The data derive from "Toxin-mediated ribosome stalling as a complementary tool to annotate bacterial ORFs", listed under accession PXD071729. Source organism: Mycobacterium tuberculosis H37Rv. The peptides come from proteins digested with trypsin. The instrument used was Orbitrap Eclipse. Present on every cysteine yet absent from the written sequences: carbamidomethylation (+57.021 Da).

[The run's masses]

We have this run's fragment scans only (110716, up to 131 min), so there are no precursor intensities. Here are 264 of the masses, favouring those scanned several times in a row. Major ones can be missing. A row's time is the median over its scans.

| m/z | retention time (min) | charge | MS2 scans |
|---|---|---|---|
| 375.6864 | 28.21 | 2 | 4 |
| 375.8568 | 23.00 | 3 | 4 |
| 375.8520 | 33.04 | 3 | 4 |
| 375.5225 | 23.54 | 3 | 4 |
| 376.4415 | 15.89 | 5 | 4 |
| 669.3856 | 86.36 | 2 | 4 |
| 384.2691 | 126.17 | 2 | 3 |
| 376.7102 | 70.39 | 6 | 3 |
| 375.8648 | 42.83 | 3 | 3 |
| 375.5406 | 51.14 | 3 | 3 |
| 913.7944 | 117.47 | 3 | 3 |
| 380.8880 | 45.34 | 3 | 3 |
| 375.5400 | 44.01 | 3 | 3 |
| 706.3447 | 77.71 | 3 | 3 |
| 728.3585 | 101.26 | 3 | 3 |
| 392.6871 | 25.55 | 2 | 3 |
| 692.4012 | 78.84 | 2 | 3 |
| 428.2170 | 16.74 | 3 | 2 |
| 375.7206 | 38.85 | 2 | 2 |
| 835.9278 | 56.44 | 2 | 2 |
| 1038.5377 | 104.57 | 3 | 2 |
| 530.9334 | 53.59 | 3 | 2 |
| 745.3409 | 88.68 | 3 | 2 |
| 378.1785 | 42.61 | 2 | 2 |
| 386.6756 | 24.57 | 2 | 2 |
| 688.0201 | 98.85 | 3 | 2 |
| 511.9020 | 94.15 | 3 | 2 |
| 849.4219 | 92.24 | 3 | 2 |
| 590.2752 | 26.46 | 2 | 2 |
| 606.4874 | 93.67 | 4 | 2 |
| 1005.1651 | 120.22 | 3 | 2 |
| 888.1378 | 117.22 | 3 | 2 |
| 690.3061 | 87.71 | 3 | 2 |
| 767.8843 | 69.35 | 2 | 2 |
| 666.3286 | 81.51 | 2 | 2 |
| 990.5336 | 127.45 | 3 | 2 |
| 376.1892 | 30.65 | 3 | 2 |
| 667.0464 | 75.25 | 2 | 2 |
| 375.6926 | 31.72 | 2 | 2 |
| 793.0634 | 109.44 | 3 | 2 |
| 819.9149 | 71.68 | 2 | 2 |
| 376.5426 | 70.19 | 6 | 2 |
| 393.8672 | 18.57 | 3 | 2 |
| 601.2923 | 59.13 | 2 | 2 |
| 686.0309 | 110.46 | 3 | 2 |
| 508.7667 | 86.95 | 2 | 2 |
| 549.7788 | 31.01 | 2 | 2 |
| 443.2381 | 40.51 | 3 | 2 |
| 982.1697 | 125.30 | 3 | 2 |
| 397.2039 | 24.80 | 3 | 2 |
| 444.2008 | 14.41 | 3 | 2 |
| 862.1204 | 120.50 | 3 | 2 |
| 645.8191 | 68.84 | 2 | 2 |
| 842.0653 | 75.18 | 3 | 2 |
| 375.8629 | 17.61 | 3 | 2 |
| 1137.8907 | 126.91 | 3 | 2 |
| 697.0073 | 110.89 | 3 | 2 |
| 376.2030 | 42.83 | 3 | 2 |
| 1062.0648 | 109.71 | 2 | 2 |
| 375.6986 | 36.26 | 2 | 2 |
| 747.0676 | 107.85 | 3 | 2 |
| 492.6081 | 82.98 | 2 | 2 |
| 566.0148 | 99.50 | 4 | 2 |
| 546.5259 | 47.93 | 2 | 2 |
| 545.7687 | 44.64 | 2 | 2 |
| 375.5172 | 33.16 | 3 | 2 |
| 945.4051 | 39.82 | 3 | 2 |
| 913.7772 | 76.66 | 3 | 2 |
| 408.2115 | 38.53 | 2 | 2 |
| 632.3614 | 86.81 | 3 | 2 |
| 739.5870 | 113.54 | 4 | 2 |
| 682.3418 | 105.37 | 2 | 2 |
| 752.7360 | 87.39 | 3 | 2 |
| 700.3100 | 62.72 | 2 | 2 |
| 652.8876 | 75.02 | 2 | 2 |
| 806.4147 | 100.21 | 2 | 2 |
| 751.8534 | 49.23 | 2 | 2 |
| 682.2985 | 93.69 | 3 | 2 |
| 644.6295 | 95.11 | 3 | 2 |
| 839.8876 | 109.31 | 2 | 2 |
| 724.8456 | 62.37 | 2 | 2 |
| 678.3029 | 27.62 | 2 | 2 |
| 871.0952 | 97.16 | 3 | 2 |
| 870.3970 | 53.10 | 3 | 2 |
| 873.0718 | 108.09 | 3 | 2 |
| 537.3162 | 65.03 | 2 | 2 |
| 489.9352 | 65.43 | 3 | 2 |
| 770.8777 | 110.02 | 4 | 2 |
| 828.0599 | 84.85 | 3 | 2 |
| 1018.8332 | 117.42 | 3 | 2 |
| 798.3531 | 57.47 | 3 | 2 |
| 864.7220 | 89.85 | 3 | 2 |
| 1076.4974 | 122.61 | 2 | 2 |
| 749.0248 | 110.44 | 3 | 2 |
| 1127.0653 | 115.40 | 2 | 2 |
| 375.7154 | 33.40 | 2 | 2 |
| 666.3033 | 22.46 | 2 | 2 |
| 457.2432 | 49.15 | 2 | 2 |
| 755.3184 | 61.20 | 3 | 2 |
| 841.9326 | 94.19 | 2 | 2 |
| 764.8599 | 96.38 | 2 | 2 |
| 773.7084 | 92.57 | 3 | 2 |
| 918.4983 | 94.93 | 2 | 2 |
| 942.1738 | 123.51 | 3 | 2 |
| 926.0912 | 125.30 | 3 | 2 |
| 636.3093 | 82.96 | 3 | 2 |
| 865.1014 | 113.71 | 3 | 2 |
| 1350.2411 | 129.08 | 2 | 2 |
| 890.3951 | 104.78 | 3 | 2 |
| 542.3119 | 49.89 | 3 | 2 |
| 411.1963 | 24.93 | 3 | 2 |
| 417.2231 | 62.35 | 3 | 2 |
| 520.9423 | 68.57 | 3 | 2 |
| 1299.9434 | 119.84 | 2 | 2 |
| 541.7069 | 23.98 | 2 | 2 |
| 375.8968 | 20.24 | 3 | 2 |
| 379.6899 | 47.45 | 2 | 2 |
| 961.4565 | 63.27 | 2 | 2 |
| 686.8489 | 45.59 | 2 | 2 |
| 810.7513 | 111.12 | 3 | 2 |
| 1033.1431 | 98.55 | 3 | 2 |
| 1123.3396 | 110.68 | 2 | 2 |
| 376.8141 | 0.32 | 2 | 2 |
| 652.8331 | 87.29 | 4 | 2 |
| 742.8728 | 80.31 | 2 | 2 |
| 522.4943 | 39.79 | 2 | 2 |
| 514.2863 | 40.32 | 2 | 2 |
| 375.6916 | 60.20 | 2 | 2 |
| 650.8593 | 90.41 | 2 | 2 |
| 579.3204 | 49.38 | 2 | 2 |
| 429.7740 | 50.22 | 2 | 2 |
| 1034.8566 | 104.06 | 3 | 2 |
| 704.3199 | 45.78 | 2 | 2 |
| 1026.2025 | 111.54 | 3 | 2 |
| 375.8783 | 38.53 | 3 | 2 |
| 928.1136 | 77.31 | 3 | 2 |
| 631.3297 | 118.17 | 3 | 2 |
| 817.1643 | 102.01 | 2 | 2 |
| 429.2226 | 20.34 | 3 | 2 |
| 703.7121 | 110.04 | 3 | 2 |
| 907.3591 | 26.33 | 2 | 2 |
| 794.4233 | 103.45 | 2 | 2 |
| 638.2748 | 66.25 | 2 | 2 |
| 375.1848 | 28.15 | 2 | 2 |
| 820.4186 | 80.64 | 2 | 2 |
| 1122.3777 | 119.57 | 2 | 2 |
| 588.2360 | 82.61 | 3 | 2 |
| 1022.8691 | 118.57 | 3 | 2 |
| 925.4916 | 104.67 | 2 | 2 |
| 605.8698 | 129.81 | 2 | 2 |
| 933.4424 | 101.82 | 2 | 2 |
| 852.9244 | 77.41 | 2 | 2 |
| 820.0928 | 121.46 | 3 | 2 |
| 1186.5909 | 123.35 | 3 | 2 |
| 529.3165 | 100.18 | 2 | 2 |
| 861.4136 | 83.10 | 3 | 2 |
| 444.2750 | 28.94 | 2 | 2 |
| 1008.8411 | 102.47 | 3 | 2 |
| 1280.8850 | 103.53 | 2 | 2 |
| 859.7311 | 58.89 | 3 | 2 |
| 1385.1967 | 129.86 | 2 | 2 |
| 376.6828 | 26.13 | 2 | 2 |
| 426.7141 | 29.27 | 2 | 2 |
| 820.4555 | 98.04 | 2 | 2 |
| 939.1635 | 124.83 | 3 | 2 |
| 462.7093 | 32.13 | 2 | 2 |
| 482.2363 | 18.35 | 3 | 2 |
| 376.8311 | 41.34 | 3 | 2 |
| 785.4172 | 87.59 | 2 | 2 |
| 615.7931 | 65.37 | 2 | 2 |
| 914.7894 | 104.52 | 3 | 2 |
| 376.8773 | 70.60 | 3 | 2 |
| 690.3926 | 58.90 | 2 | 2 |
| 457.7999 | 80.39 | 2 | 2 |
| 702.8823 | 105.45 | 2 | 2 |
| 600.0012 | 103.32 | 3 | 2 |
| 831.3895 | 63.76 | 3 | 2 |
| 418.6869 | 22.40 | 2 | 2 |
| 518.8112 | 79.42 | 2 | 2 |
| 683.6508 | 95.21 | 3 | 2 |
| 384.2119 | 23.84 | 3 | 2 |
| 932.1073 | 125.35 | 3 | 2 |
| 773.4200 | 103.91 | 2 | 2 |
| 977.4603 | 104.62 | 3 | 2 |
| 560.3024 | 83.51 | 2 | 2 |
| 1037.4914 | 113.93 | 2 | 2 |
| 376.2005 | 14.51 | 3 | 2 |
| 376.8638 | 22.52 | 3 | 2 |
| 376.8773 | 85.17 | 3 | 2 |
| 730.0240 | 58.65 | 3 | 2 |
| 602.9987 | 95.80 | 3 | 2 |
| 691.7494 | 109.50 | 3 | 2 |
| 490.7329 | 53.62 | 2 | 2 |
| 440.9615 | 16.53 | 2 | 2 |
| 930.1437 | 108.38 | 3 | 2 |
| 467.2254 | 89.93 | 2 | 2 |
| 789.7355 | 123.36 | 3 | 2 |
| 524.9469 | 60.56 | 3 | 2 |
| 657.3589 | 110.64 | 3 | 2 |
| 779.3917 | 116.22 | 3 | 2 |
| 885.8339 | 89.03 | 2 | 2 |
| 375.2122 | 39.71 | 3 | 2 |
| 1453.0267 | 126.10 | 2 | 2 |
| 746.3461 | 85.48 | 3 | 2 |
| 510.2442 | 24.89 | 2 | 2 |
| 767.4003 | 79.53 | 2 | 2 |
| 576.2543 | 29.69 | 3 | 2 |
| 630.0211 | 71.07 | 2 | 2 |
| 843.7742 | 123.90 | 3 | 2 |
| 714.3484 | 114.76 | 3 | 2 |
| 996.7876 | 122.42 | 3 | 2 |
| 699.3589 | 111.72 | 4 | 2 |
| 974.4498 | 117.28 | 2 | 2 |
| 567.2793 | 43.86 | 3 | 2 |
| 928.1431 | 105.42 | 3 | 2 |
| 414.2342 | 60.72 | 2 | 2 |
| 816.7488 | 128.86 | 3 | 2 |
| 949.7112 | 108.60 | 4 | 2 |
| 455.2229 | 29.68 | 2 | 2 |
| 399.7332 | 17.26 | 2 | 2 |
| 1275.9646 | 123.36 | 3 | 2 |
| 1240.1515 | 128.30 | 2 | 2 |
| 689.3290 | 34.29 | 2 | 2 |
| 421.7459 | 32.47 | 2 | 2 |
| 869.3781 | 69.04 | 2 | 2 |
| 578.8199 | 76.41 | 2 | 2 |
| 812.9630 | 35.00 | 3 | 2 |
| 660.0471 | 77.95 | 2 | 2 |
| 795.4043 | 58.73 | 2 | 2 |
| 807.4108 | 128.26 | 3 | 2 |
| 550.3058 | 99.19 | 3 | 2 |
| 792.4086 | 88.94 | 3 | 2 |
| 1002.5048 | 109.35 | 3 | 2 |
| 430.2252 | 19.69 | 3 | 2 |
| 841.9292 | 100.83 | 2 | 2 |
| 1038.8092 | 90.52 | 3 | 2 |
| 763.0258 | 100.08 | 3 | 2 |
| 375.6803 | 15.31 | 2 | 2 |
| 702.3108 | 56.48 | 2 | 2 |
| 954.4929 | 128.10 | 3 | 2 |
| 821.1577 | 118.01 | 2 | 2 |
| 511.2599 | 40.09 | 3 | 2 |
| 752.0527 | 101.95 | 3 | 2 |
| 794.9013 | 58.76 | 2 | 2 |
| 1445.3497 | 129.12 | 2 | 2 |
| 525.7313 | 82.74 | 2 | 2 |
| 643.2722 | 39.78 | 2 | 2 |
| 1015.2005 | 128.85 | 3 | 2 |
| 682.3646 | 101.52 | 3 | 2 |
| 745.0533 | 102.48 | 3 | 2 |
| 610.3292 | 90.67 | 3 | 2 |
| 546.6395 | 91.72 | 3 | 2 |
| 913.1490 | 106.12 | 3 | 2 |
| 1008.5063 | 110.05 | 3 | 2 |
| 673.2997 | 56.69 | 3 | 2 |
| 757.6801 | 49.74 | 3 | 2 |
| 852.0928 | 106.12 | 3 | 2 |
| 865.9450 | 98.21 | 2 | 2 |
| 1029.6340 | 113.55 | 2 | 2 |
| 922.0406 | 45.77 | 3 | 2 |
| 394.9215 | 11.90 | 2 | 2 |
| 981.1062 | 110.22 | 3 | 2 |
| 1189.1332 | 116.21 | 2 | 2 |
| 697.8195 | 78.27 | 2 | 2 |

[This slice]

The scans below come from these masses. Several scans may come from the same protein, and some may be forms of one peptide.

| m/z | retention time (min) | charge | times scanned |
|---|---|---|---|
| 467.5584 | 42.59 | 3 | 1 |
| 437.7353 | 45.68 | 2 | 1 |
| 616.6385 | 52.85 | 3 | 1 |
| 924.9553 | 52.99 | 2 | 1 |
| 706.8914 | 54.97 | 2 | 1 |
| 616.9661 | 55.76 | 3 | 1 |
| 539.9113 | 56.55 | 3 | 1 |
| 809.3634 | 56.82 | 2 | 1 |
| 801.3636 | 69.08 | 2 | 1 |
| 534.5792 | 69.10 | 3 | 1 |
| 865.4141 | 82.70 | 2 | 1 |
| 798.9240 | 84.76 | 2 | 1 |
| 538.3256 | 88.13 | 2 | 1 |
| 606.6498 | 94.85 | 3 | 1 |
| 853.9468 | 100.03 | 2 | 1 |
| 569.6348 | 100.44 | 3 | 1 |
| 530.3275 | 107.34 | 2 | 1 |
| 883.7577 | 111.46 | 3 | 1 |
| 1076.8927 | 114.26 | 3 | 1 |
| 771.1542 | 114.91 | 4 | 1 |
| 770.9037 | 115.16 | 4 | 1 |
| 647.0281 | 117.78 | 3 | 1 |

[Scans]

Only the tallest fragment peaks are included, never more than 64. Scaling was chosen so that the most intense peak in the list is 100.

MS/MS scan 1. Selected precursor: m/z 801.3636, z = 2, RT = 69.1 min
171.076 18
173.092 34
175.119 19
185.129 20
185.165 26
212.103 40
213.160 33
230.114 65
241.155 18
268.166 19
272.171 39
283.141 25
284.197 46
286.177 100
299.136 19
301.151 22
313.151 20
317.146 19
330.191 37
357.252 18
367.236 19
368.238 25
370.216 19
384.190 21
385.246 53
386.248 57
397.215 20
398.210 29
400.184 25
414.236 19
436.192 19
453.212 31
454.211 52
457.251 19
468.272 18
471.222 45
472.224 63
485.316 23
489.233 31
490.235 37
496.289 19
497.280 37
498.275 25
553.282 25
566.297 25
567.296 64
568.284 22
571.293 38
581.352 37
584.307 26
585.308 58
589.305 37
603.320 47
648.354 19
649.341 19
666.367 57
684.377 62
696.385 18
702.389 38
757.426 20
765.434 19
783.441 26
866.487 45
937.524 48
What each peak is: y1 +R (175.119), y4 +GHV (468.272), y5 +L (581.352), y6 +D (696.385), y8 +GL (866.487), y9 +A (937.524), b2-H2O (171.076)
ID: TSDDDMAGLDLGHVR [0.90]

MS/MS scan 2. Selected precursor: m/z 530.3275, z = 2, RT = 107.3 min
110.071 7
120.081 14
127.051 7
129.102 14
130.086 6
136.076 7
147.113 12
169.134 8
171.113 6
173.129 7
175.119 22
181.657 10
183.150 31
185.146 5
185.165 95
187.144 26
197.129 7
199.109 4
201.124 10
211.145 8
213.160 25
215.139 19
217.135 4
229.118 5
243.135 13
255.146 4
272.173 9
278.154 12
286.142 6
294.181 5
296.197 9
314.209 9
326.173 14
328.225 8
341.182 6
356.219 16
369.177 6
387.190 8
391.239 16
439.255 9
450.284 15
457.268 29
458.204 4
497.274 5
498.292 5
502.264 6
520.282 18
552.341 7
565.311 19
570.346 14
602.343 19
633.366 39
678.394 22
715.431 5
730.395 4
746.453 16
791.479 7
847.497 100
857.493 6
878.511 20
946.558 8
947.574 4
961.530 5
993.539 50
What each peak is: y1 +K (147.113), y2 +M (278.154), y3 +L (391.239), y4 +E (520.282), y5 +I (633.366), y6 +I (746.453), y7 +T (847.497), y8 +V (946.558), b2 +LV (213.160), b3 +T (314.209), y1-H2O (129.102), y1-NH3 (130.086), b3-H2O (296.197), a2 (185.165), internal TII (328.225), internal IIE (356.219), internal TIIE (457.268)
ID: LVTIIELMK [0.99]

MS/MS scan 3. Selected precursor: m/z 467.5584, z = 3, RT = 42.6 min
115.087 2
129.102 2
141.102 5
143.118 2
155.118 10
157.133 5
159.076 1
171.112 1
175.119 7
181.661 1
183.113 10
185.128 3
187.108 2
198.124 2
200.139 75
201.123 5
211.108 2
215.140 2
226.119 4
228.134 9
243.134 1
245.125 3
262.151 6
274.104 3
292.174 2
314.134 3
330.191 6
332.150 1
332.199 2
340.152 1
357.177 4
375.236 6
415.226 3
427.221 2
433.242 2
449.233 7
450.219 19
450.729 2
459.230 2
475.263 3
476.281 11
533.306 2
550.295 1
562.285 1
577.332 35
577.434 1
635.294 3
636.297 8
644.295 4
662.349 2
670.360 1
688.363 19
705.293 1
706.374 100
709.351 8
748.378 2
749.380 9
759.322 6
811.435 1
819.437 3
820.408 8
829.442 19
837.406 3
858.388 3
What each peak is: y1 +R (175.119), y6 (644.295), y7 +D (759.322), y8 +V (858.388), b2 +TG (159.076), b3 +D (274.104), y6-NH3^2 (314.134)
ID: TGDVAVVDGSGMHR [0.90]
Looks chimeric with: NIETTISR [z=2] - b2 (228.134), y2 (262.151), b3 (357.177), y3 (375.236), y4 (476.281), y5 (577.332), y6 (706.374)

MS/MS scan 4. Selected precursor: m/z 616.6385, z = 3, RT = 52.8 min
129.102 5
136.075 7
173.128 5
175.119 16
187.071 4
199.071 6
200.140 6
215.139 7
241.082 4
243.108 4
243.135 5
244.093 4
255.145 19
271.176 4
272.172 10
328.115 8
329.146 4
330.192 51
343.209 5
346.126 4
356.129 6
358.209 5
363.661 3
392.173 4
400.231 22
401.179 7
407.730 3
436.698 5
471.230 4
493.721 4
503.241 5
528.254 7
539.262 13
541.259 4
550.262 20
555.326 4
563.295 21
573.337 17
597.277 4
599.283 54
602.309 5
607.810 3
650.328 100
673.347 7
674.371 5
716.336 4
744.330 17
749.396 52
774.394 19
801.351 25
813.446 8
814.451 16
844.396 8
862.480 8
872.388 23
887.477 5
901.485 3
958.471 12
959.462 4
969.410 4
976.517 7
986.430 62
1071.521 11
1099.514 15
What each peak is: y1 +R (175.119), y2 +P (272.172), y3 +A (343.209), y4 +G (400.231), y5 +Y (563.295), y6 +S (650.328), y7 +V (749.396), y8 +L (862.480), y9 +N (976.517), b4 (471.230), b5 +G (528.254), b7 +SE (744.330), b8 +G (801.351), b8^2 (401.179), b9 +A (872.388), b9^2 (436.698), b10 +N (986.430), b10^2 (493.721), b11 +L (1099.514), b11^2 (550.262), y2-NH3 (255.145), b6-H2O (597.277), b7-H2O^2 (363.661), b8-H2O^2 (392.173), b10-NH3 (969.410), b11-H2O^2 (541.259), b14-NH3^2 (716.336), a9 (844.396), a11 (1071.521), internal EG (187.071), internal GAN (243.108), internal EN (244.093), Imm-Y (136.075)
ID: RAENGSEGANLVSYGAPR [0.99]

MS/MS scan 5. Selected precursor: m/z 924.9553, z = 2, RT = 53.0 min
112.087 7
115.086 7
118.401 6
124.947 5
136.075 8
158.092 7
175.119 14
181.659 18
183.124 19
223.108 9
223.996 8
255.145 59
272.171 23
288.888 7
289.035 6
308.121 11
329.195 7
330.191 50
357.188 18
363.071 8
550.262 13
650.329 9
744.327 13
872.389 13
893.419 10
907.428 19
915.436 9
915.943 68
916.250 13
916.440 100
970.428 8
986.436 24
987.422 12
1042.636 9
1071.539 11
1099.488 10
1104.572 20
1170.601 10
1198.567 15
What each peak is: y1 +R (175.119), y2 +P (272.171), y6 (650.329), y11 (1104.572), b3 +RAE (357.188), b7 (744.327), b9 +GA (872.389), b10 +N (986.436), b11^2 +L (550.262), b12 +V (1198.567), y1-NH3 (158.092), y2-NH3 (255.145), a3 (329.195), prec-H2O^2 (915.436), prec-NH3^2 (915.943), Imm-R-NH3 (112.087), Imm-Y (136.075), prec-NH3^2 isotope (916.440)
ID: RAENGSEGANLVSYGAPR selected as M+1 [0.90]

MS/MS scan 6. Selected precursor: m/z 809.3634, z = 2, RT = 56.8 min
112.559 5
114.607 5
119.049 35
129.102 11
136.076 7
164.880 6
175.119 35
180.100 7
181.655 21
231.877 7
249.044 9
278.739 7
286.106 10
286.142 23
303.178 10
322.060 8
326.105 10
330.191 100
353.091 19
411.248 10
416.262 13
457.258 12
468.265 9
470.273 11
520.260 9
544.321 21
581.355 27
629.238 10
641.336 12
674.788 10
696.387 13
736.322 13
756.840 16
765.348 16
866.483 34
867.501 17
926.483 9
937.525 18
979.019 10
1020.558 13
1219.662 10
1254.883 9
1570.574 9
Against scan 1, this peptide measures about 16.00 Da heavier. Shared peaks include scan 1's y1, y4, y5, y6, y8 and y9.
What each peak is: y1 +R (175.119), y3 +HV (411.248), y4 +G (468.265), y5 +L (581.355), y6 +D (696.387), y8 +GL (866.483), y9 +A (937.525), y10-CH4SO (1020.558), b3-H2O (286.106), internal GLD (286.142)
ID: TSDDDM[+15.9949]AGLDLGHVR [0.99]

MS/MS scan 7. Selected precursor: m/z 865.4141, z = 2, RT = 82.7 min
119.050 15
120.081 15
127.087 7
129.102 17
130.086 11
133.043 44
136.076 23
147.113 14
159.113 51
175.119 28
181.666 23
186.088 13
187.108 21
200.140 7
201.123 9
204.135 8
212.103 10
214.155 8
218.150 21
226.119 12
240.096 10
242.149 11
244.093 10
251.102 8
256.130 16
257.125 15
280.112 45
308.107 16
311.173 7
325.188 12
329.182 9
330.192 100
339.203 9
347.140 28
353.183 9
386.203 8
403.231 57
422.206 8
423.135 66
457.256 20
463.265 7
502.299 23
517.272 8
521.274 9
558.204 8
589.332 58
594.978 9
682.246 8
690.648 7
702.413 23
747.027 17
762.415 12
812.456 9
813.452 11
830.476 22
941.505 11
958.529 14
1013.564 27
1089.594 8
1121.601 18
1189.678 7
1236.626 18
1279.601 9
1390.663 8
What each peak is: y1 +K (147.113), y2 +A (218.150), y4 +GQ (403.231), y5 +V (502.299), y6 +S (589.332), y7 +L (702.413), y8 +Q (830.476), y9 +Q (958.529), y10 +Y (1121.601), y11 +D (1236.626), b2 +SV (187.108), b3 +C (347.140), y1-H2O (129.102), y1-NH3 (130.086), y2-H2O (200.140), y2-NH3 (201.123), y3-NH3 (329.182), y4-NH3 (386.203), y8-H2O (812.456), y8-NH3 (813.452), y9-NH3 (941.505), a2 (159.113), internal GQ (186.088), internal QL-CO (214.155), internal QL (242.149), internal QQ (257.125), internal CF-CO (280.112), internal CF (308.107), internal CFD (423.135), Imm-F (120.081), Imm-C(cam) (133.043), Imm-Y (136.076)
ID: SVCFDYQQLSVGQAK [0.99]

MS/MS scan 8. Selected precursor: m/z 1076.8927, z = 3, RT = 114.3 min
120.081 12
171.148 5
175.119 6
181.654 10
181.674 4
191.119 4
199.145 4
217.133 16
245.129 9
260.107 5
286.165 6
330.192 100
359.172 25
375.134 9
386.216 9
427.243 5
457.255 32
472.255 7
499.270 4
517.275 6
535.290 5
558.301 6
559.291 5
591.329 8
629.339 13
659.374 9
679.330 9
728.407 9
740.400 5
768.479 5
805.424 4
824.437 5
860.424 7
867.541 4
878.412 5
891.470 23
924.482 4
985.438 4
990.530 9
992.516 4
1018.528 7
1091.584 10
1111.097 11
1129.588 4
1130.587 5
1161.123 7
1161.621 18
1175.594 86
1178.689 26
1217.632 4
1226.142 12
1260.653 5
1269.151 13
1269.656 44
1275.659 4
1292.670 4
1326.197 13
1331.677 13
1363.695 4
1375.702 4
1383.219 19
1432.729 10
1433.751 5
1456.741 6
What each peak is: y1 +R (175.119), y4 +GPG (386.216), y5 +A (457.255), y6 +T (558.301), y7 +A (629.339), y8 +V (728.407), y9 +Y (891.470), y10 +V (990.530), y11 +T (1091.584), y20^2 (1018.528), y23^2 +TAI (1161.123), y25^2 +SE (1269.151), y25-NH3^2 (1260.653), b17-NH3^2 (924.482), b25-H2O^2 (1326.197), a2 (191.119), internal PFN (359.172), internal PFNL (472.255), internal PFNLS (559.291), Imm-F (120.081), y23^2 isotope (1161.621), y25^2 isotope (1269.656)
ID: FAPFNLSETAIRPSYGLAEATVYVATAGPGR selected as M+2 [0.80]; FAPFN[+0.9840]LSETAIRPSYGLAEATVYVATAGPGR selected as M+1 [0.10]

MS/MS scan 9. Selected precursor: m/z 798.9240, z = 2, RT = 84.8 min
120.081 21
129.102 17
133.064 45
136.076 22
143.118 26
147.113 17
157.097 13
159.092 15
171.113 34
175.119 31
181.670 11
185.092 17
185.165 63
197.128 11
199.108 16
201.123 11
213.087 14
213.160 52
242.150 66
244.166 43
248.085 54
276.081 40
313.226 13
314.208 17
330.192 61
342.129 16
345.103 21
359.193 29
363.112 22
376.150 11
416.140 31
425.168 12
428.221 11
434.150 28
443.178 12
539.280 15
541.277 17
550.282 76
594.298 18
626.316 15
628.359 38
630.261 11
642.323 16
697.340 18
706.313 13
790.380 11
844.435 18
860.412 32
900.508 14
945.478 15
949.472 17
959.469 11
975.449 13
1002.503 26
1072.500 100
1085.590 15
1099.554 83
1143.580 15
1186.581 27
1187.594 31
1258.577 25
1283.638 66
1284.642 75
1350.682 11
What each peak is: y1 +R (175.119), y5 (628.359), y7 +SE (844.435), y8 +T (945.478), y9 +G (1002.503), y10 +P (1099.554), y10^2 (550.282), y11 +S (1186.581), y12 +P (1283.638), y12^2 (642.323), b2 +LV (213.160), b3 +T (314.208), y10-H2O^2 (541.277), a2 (185.165), Imm-W (159.092), y11 isotope (1187.594), y12 isotope (1284.642)
ID: LVTPSPGTSEGPWLR [0.99]
Looks chimeric with: AVAVWPDYASYQTK [z=2] - y1 (147.113), b2 (171.113), b3 (242.150), y4 (539.280), y5 (626.316), y7 (860.412), y9 (1072.500), y10 (1258.577)

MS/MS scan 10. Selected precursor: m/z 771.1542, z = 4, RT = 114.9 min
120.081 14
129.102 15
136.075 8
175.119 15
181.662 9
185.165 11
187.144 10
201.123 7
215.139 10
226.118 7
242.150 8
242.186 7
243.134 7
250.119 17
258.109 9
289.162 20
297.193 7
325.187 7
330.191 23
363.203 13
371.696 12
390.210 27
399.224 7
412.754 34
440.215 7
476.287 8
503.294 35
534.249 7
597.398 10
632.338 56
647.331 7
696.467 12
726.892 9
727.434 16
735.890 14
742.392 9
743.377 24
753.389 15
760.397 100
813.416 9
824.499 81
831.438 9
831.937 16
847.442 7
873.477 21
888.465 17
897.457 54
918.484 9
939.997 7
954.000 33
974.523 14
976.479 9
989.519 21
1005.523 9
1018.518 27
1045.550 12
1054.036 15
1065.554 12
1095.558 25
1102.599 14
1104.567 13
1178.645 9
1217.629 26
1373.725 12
What each peak is: y1 +R (175.119), y3 +GG (289.162), y4 +T (390.210), y5 +I (503.294), y6 +E (632.338), y7 +Q (760.397), y8 +I (873.477), y9 +T (974.523), y10 +A (1045.550), b2 +IK (242.186), b5 +ELL (597.398), b6 +V (696.467), b13^2 (726.892), b16^2 +PED (897.457), b17^2 +I (954.000), b18^2 +E (1018.518), b19^2 +A (1054.036), b20^2 +T (1104.567), y7-H2O (742.392), y7-NH3 (743.377), y7-H2O^2 (371.696), b15-NH3^2 (831.438), b20-H2O^2 (1095.558), internal TI-CO (187.144), internal TI (215.139), internal IQ (242.150), internal EL (243.134), internal QE (258.109), Imm-Y (136.075), b15-NH3^2 isotope (831.937)
ID: IKELLVVDGANHYPEDIEATIQEITGGR selected as M+1 [0.99]

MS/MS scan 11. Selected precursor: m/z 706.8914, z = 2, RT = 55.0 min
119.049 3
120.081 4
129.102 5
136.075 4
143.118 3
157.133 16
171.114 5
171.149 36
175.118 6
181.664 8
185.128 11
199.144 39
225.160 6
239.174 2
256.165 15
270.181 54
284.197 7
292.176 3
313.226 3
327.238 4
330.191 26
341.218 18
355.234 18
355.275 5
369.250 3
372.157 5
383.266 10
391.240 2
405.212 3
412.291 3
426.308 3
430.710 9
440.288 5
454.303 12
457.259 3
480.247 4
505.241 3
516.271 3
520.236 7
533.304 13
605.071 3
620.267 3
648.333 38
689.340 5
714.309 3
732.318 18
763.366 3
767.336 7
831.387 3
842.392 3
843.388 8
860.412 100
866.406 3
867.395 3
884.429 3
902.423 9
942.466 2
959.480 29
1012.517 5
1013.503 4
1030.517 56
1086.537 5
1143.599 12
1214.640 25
What each peak is: y4 (533.304), y5 +D (648.333), y6 +D (763.366), y7 +P (860.412), y7^2 (430.710), y8 +V (959.480), y8^2 (480.247), y9 +A (1030.517), y10 +I (1143.599), y11 +A (1214.640), b2 +VV (199.144), b3 +A (270.181), b4 +I (383.266), b5 +A (454.303), y1-H2O (129.102), y7-NH3 (843.388), a2 (171.149), a5 (426.308), internal VA-CO (143.118), internal AI-CO (157.133), internal VA (171.114), internal AI (185.128), internal AIA (256.165), internal VAI (284.197), internal VAIA (355.234), internal PDDRTE (714.309)
ID: VVAIAVPDDRTEK [0.99]

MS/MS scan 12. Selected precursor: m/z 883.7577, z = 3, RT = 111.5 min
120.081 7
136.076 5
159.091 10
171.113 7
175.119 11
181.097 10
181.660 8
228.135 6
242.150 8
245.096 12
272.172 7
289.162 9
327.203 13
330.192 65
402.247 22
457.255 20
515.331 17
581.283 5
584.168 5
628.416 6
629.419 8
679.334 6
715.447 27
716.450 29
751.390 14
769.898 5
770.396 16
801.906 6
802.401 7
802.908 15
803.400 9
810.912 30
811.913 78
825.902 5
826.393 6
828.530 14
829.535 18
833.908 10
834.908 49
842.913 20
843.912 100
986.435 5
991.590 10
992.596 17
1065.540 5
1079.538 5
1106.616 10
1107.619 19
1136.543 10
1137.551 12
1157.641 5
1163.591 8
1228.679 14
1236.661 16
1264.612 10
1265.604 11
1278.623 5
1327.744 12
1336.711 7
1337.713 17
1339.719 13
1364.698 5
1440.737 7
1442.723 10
What each peak is: y1 +R (175.119), y4 +GYW (581.283), y6 +GL (751.390), y9 +DNV (1079.538), y10 +G (1136.543), y11 +Q (1264.612), y21^2 (1137.551), b10 (986.435), Imm-Y (136.076), Imm-W (159.091)
ID: MENPAGTVGEIWVQGDNVGLGYWR selected as M+1 [0.85]; other [0.15]

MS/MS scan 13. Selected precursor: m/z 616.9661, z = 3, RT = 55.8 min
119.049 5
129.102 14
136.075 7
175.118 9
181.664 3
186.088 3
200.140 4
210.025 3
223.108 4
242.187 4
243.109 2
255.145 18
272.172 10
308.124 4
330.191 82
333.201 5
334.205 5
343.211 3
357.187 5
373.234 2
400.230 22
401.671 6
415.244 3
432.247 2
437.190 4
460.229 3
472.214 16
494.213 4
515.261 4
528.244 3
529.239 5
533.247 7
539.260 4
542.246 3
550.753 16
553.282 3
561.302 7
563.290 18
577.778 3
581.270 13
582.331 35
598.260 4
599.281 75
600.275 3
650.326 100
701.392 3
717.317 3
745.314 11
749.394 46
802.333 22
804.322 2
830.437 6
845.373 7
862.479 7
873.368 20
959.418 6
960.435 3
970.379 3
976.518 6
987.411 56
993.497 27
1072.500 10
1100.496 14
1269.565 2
Relative to scan 4, this peptide measures about 0.98 Da heavier. The peaks in common include scan 4's y2, y3, y4, y5, y6, y7, y8 and y9. Moved by the same mass, divided by the ion's charge: that scan's b4 to 472.214, b5 to 529.239, b7 to 745.314, b8 to 802.333, b8^2 to 401.671.
What each peak is: y1 +R (175.118), y2 +P (272.172), y3 +A (343.211), y4 +G (400.230), y5 +Y (563.290), y6 +S (650.326), y7 +V (749.394), y8 +L (862.479), y9 +N (976.518), b3 +RAE (357.187), b4 +N[+0.9840] (472.214), b5 +G (529.239), b7 +SE (745.314), b8 +G (802.333), b8^2 (401.671), b9 +A (873.368), b9^2 (437.190), b10 +N (987.411), b10^2 (494.213), b11 +L (1100.496), b11^2 (550.753), y2-NH3 (255.145), b6-H2O (598.260), b10-NH3 (970.379), b11-NH3^2 (542.246), b13-NH3 (1269.565), a7 (717.317), a9 (845.373), a10 (959.418), a11 (1072.500), internal AN (186.088), internal GAN (243.109), internal SYG (308.124), Imm-Y (136.075)
ID: RAEN[+0.9840]GSEGANLVSYGAPR [0.99]

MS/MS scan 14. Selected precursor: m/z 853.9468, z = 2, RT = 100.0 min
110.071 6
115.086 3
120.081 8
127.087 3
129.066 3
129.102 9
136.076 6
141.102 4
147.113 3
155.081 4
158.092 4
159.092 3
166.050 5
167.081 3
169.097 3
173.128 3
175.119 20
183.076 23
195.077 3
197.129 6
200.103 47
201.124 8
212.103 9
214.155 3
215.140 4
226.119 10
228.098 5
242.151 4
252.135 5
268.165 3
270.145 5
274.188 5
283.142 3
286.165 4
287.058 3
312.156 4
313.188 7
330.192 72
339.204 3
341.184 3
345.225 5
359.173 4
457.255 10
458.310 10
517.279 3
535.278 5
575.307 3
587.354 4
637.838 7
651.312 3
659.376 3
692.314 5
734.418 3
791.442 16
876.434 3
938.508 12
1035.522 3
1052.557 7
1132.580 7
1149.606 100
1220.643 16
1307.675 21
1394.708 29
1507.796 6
What each peak is: y1 +R (175.119), y2 +V (274.188), y3 +A (345.225), y4 +L (458.310), y5 +E (587.354), y6 +F (734.418), y7 +G (791.442), y8 +F (938.508), y9 +N (1052.557), y10 +P (1149.606), y10^2 (575.307), y11 +A (1220.643), y12 +S (1307.675), y13 +S (1394.708), y14 +I (1507.796), b2 +AQ (200.103), b3 +I (313.188), y1-NH3 (158.092), y9-NH3 (1035.522), y10-NH3 (1132.580), b2-NH3 (183.076), internal AP-CO (141.102), internal AP (169.097), internal IS-CO (173.128), internal IS (201.124), internal PN (212.103), internal QI-CO (214.155), internal QI (242.151), internal APN (283.142), internal PNF (359.173), Imm-F (120.081)
ID: AQISSAPNFGFELAVR [0.99]

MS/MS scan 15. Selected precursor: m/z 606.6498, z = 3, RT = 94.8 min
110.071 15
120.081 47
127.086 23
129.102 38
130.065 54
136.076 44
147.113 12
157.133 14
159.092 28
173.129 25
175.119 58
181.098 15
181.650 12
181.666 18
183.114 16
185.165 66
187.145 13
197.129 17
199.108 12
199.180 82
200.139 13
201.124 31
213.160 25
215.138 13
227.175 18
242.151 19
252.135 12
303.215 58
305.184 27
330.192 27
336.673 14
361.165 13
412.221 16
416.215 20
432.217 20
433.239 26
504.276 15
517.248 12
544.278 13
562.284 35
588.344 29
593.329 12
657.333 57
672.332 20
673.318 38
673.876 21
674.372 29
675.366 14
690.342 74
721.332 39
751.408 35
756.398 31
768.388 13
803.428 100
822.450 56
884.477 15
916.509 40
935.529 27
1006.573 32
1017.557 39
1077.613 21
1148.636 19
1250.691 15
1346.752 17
What each peak is: nothing assigned
ID: unknown

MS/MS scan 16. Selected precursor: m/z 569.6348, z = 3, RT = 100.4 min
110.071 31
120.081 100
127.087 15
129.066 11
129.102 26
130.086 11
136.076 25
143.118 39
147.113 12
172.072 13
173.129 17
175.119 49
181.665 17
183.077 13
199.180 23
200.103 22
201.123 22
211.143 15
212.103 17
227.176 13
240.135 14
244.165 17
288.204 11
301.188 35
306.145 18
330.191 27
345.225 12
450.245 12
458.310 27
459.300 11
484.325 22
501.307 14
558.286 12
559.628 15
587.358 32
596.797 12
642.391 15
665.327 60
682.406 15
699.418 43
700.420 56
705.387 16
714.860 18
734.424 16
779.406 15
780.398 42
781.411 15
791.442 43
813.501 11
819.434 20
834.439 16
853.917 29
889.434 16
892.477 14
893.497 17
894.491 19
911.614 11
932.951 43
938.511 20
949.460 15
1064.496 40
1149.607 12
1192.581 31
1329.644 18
The same neutral mass as scan 14, in a different charge state and at about the same time. The peaks in common include scan 14's b2, y1, y3, y4, y6, y7, y8 and y10.
What each peak is: y1 +R (175.119), y3 +AV (345.225), y4 +L (458.310), y6 +FE (734.424), y7 +G (791.442), y8 +F (938.511), y10 +PN (1149.607), b2 +AQ (200.103), b6 (558.286), b2-NH3 (183.077), Imm-F (120.081)
ID: AQISSAPNFGFELAVR [0.99]

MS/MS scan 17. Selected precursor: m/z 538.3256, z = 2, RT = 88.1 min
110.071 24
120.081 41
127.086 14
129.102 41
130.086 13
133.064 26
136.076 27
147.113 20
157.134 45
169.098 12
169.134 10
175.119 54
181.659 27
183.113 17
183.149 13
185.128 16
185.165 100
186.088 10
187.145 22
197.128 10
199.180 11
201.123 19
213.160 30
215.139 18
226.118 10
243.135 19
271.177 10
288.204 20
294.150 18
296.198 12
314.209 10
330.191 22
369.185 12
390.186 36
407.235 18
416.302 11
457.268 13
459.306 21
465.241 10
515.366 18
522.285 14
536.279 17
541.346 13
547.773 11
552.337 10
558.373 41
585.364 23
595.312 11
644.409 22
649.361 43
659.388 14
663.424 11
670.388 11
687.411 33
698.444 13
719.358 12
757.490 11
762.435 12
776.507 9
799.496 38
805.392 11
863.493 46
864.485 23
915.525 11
Compared with scan 2, the neutral mass is about 16.00 Da heavier. Recurring here: that scan's b2, b3 and y1. Shifted by that mass: that scan's y2 to 294.150, y3 to 407.235, y4 to 536.279, y5 to 649.361, y6 to 762.435.
What each peak is: y1 +K (147.113), y2 +M[+15.9949] (294.150), y3 +L (407.235), y4 +E (536.279), y5 +I (649.361), y6 +I (762.435), y7 +T (863.493), b2 +LV (213.160), b3 +T (314.209), y1-H2O (129.102), y1-NH3 (130.086), y5-CH4SO (585.364), y6-CH4SO (698.444), y7-CH4SO (799.496), b3-H2O (296.198), a2 (185.165), internal TIIE (457.268)
ID: LVTIIELM[+15.9949]K [0.99]

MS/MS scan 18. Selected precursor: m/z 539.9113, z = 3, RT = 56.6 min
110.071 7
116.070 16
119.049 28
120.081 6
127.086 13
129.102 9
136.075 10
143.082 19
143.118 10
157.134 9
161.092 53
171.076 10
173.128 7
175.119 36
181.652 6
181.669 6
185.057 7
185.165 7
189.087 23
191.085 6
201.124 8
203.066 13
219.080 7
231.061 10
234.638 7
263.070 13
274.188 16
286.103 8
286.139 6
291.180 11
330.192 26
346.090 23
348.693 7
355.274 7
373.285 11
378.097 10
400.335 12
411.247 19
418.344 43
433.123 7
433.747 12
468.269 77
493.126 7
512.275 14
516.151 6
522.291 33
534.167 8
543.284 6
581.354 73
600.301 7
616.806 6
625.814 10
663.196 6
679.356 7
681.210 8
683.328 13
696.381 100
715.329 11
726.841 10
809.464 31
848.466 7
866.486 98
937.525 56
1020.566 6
Same neutral mass as scan 6, at another charge and at about the same time. Shared peaks include that scan's y1, y3, y4, y5, y6, y8 and y9.
What each peak is: y1 +R (175.119), y2 +V (274.188), y3 +H (411.247), y4 +G (468.269), y4^2 (234.638), y5 +L (581.354), y5^2 (291.180), y6 +D (696.381), y6^2 (348.693), y7 +L (809.464), y8 +G (866.486), y8^2 (433.747), y9 +A (937.525), y11^2 +DM[+15.9949] (600.301), y13^2 +DD (715.329), b2 +TS (189.087), b5 +DDD (534.167), b6 +M[+15.9949] (681.210), y6-NH3 (679.356), y10-CH4SO (1020.566), y13-CH4SO^2 (683.328), b2-H2O (171.076), b3-H2O (286.103), b6-H2O (663.196), a2 (161.092), internal SD-H2O (185.057), internal M[+15.9949]A-CO (191.085), internal SD (203.066), internal M[+15.9949]A (219.080), internal DD (231.061), internal DM[+15.9949] (263.070), internal GLD (286.139), internal DDD (346.090), internal DDM[+15.9949] (378.097), internal SDDD (433.123), internal DDDM[+15.9949] (493.126), Imm-H (110.071)
ID: TSDDDM[+15.9949]AGLDLGHVR [0.99]

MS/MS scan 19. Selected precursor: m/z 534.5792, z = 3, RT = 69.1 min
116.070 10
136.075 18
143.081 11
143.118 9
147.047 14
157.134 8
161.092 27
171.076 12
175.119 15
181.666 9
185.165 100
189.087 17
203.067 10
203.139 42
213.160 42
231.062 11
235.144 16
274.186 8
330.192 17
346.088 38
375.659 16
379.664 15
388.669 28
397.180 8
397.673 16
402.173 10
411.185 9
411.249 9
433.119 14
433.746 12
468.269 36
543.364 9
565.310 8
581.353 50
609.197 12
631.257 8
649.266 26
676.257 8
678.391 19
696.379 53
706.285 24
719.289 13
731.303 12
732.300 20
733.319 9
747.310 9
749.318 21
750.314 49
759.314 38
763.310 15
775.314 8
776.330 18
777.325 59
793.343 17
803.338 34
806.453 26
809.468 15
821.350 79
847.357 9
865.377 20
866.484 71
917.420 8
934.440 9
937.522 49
The same neutral mass as scan 1, at another charge and at about the same time. The peaks in common include scan 1's y1, y4, y5, y6, y8 and y9.
What each peak is: y1 +R (175.119), y2 +V (274.186), y3 +H (411.249), y4 +G (468.269), y5 +L (581.353), y6 +D (696.379), y7 +L (809.468), y8 +G (866.484), y8^2 (433.746), y9 +A (937.522), b2 +TS (189.087), b2-H2O (171.076), a2 (161.092), internal DDD (346.088), internal SDDD (433.119)
ID: TSDDDMAGLDLGHVR [0.99]

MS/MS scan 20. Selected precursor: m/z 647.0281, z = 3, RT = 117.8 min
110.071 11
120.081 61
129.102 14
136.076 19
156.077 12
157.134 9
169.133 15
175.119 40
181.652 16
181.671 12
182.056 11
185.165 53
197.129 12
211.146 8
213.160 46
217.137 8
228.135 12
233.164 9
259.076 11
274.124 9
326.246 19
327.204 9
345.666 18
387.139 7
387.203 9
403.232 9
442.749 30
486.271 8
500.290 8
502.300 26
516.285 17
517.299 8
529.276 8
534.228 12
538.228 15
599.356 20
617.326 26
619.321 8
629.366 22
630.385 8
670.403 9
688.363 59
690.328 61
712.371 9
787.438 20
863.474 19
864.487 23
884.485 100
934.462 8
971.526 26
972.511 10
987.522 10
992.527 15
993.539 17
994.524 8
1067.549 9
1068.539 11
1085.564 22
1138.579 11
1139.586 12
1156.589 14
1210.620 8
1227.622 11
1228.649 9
What each peak is: y1 +R (175.119), y3 +ID (403.232), y4 +V (502.300), y5 +D (617.326), y6 +A (688.363), y7 +V (787.438), y8 +P (884.485), y8^2 (442.749), y9 +S (971.526), y10 +N (1085.564), y11 +A (1156.589), y12 +A (1227.622), b2 +VL (213.160), b3 +L (326.246), b6 +MAA (599.356), y10-H2O (1067.549), y10-NH3 (1068.539), y11-H2O (1138.579), y11-NH3 (1139.586), y12-NH3 (1210.620), a2 (185.165), internal PV-CO (169.133), internal PV (197.129), internal MAA (274.124), internal AALA (327.204)
ID: VLLMAALAANSPVADVIDR [0.99]

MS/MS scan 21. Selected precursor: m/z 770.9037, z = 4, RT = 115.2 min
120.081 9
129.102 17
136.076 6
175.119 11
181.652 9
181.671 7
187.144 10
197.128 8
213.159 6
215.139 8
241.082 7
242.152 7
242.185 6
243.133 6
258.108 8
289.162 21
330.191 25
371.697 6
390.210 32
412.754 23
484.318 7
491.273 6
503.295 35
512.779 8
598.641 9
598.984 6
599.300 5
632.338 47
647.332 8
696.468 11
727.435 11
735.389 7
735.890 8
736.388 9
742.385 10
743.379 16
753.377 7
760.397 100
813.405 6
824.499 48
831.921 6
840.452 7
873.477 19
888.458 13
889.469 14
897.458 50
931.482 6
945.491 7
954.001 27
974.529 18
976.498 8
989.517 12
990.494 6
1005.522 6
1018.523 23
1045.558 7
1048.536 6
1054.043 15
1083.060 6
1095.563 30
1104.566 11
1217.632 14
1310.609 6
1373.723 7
What each peak is: y1 +R (175.119), y3 +GG (289.162), y4 +T (390.210), y5 +I (503.295), y6 +E (632.338), y7 +Q (760.397), y8 +I (873.477), y9 +T (974.529), y10 +A (1045.558), b2 +IK (242.185), b4 +EL (484.318), b6 +LV (696.468), b16^2 (897.458), b16^3 (598.641), b17^2 +I (954.001), b18^2 +E (1018.523), b19^2 +A (1054.043), b20^2 +T (1104.566), b25^3 (931.482), y7-H2O (742.385), y7-H2O^2 (371.697), b16-H2O^2 (888.458), b17-NH3^2 (945.491), b20-H2O^2 (1095.563), internal TI-CO (187.144), internal TI-H2O (197.128), internal LV (213.159), internal TI (215.139), internal IQ (242.152), internal EL (243.133), internal QE (258.108), Imm-Y (136.076)
ID: IKELLVVDGANHYPEDIEATIQEITGGR [0.99]

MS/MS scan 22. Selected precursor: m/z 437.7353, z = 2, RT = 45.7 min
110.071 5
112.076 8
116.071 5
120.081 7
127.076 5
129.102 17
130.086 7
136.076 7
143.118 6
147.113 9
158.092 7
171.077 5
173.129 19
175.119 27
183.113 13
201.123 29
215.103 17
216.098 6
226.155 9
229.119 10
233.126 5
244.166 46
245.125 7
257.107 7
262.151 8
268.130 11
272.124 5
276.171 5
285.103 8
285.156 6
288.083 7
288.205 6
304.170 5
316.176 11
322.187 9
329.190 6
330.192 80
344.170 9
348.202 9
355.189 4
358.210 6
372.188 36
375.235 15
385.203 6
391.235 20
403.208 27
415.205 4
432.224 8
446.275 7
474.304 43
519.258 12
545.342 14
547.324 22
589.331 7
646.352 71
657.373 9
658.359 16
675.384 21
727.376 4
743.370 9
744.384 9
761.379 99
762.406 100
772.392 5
What each peak is: y1 +R (175.119), y2 +S (262.151), y3 +L (375.235), y4 +V (474.304), y5 +D (589.331), y6 +G (646.352), y7 +D (761.379), b2 +ID (229.119), y1-NH3 (158.092), y2-NH3 (245.125), y3-NH3 (358.210), y7-H2O (743.370), y7-H2O^2 (372.188), b3-H2O (268.130), a2 (201.123), internal GDV (272.124), internal DGD (288.083)
ID: IDGDVLSR [0.99]

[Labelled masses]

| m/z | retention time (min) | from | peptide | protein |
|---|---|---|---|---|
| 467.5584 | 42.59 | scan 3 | TGDVAVVDGSGMHR | fadD36 |
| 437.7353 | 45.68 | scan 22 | IDGDVLSR | fadD36 |
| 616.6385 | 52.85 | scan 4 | RAENGSEGANLVSYGAPR | fadD29 |
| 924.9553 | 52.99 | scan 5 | RAENGSEGANLVSYGAPR selected as M+1 | fadD29 |
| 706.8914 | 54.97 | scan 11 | VVAIAVPDDRTEK | fadD29 |
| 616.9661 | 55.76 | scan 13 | RAEN[+0.9840]GSEGANLVSYGAPR | fadD29 |
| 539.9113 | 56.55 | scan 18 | TSDDDM[+15.9949]AGLDLGHVR | fadD29 |
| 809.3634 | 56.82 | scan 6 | TSDDDM[+15.9949]AGLDLGHVR | fadD29 |
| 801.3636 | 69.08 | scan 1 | TSDDDMAGLDLGHVR | fadD29 |
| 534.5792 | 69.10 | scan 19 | TSDDDMAGLDLGHVR | fadD29 |
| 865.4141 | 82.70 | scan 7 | SVCFDYQQLSVGQAK | fadD29 |
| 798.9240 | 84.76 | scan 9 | LVTPSPGTSEGPWLR | fadD29 |
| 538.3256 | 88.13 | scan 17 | LVTIIELM[+15.9949]K | fadD29 |
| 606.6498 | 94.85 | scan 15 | no label | - |
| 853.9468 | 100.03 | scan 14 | AQISSAPNFGFELAVR | fadD29 |
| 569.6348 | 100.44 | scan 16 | AQISSAPNFGFELAVR | fadD29 |
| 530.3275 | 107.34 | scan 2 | LVTIIELMK | fadD29 |
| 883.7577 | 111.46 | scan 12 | MENPAGTVGEIWVQGDNVGLGYWR selected as M+1 | fadD29 |
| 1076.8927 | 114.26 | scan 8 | FAPFNLSETAIRPSYGLAEATVYVATAGPGR selected as M+2 (uncertain) | fadD29 |
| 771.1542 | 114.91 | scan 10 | IKELLVVDGANHYPEDIEATIQEITGGR selected as M+1 | fadD29 |
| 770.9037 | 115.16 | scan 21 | IKELLVVDGANHYPEDIEATIQEITGGR | fadD29 |
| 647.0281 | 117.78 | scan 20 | VLLMAALAANSPVADVIDR | ansA |

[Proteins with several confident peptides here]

- Scans 1, 2, 4, 5, 6, 7, 8, 9, 10, 11, 12, 13, 14, 16, 17, 18, 19 and 21: 10 peptides of 4-hydroxyphenylalkanoate adenylyltransferase (fadD29, P95141). These scans cover residues 300-315, 317-331, 352-382, 386-418, 431-454, 467-481 and 499-548 of its 619 residues.
- Scans 3 and 22: 2 peptides of Probable fatty-acid-CoA ligase FadD36 (Fatty-acid-CoA synthetase) (Fatty-acid-CoA synthase) (fadD36, O05295). These scans cover residues 22-29 and 356-369 of its 473 residues.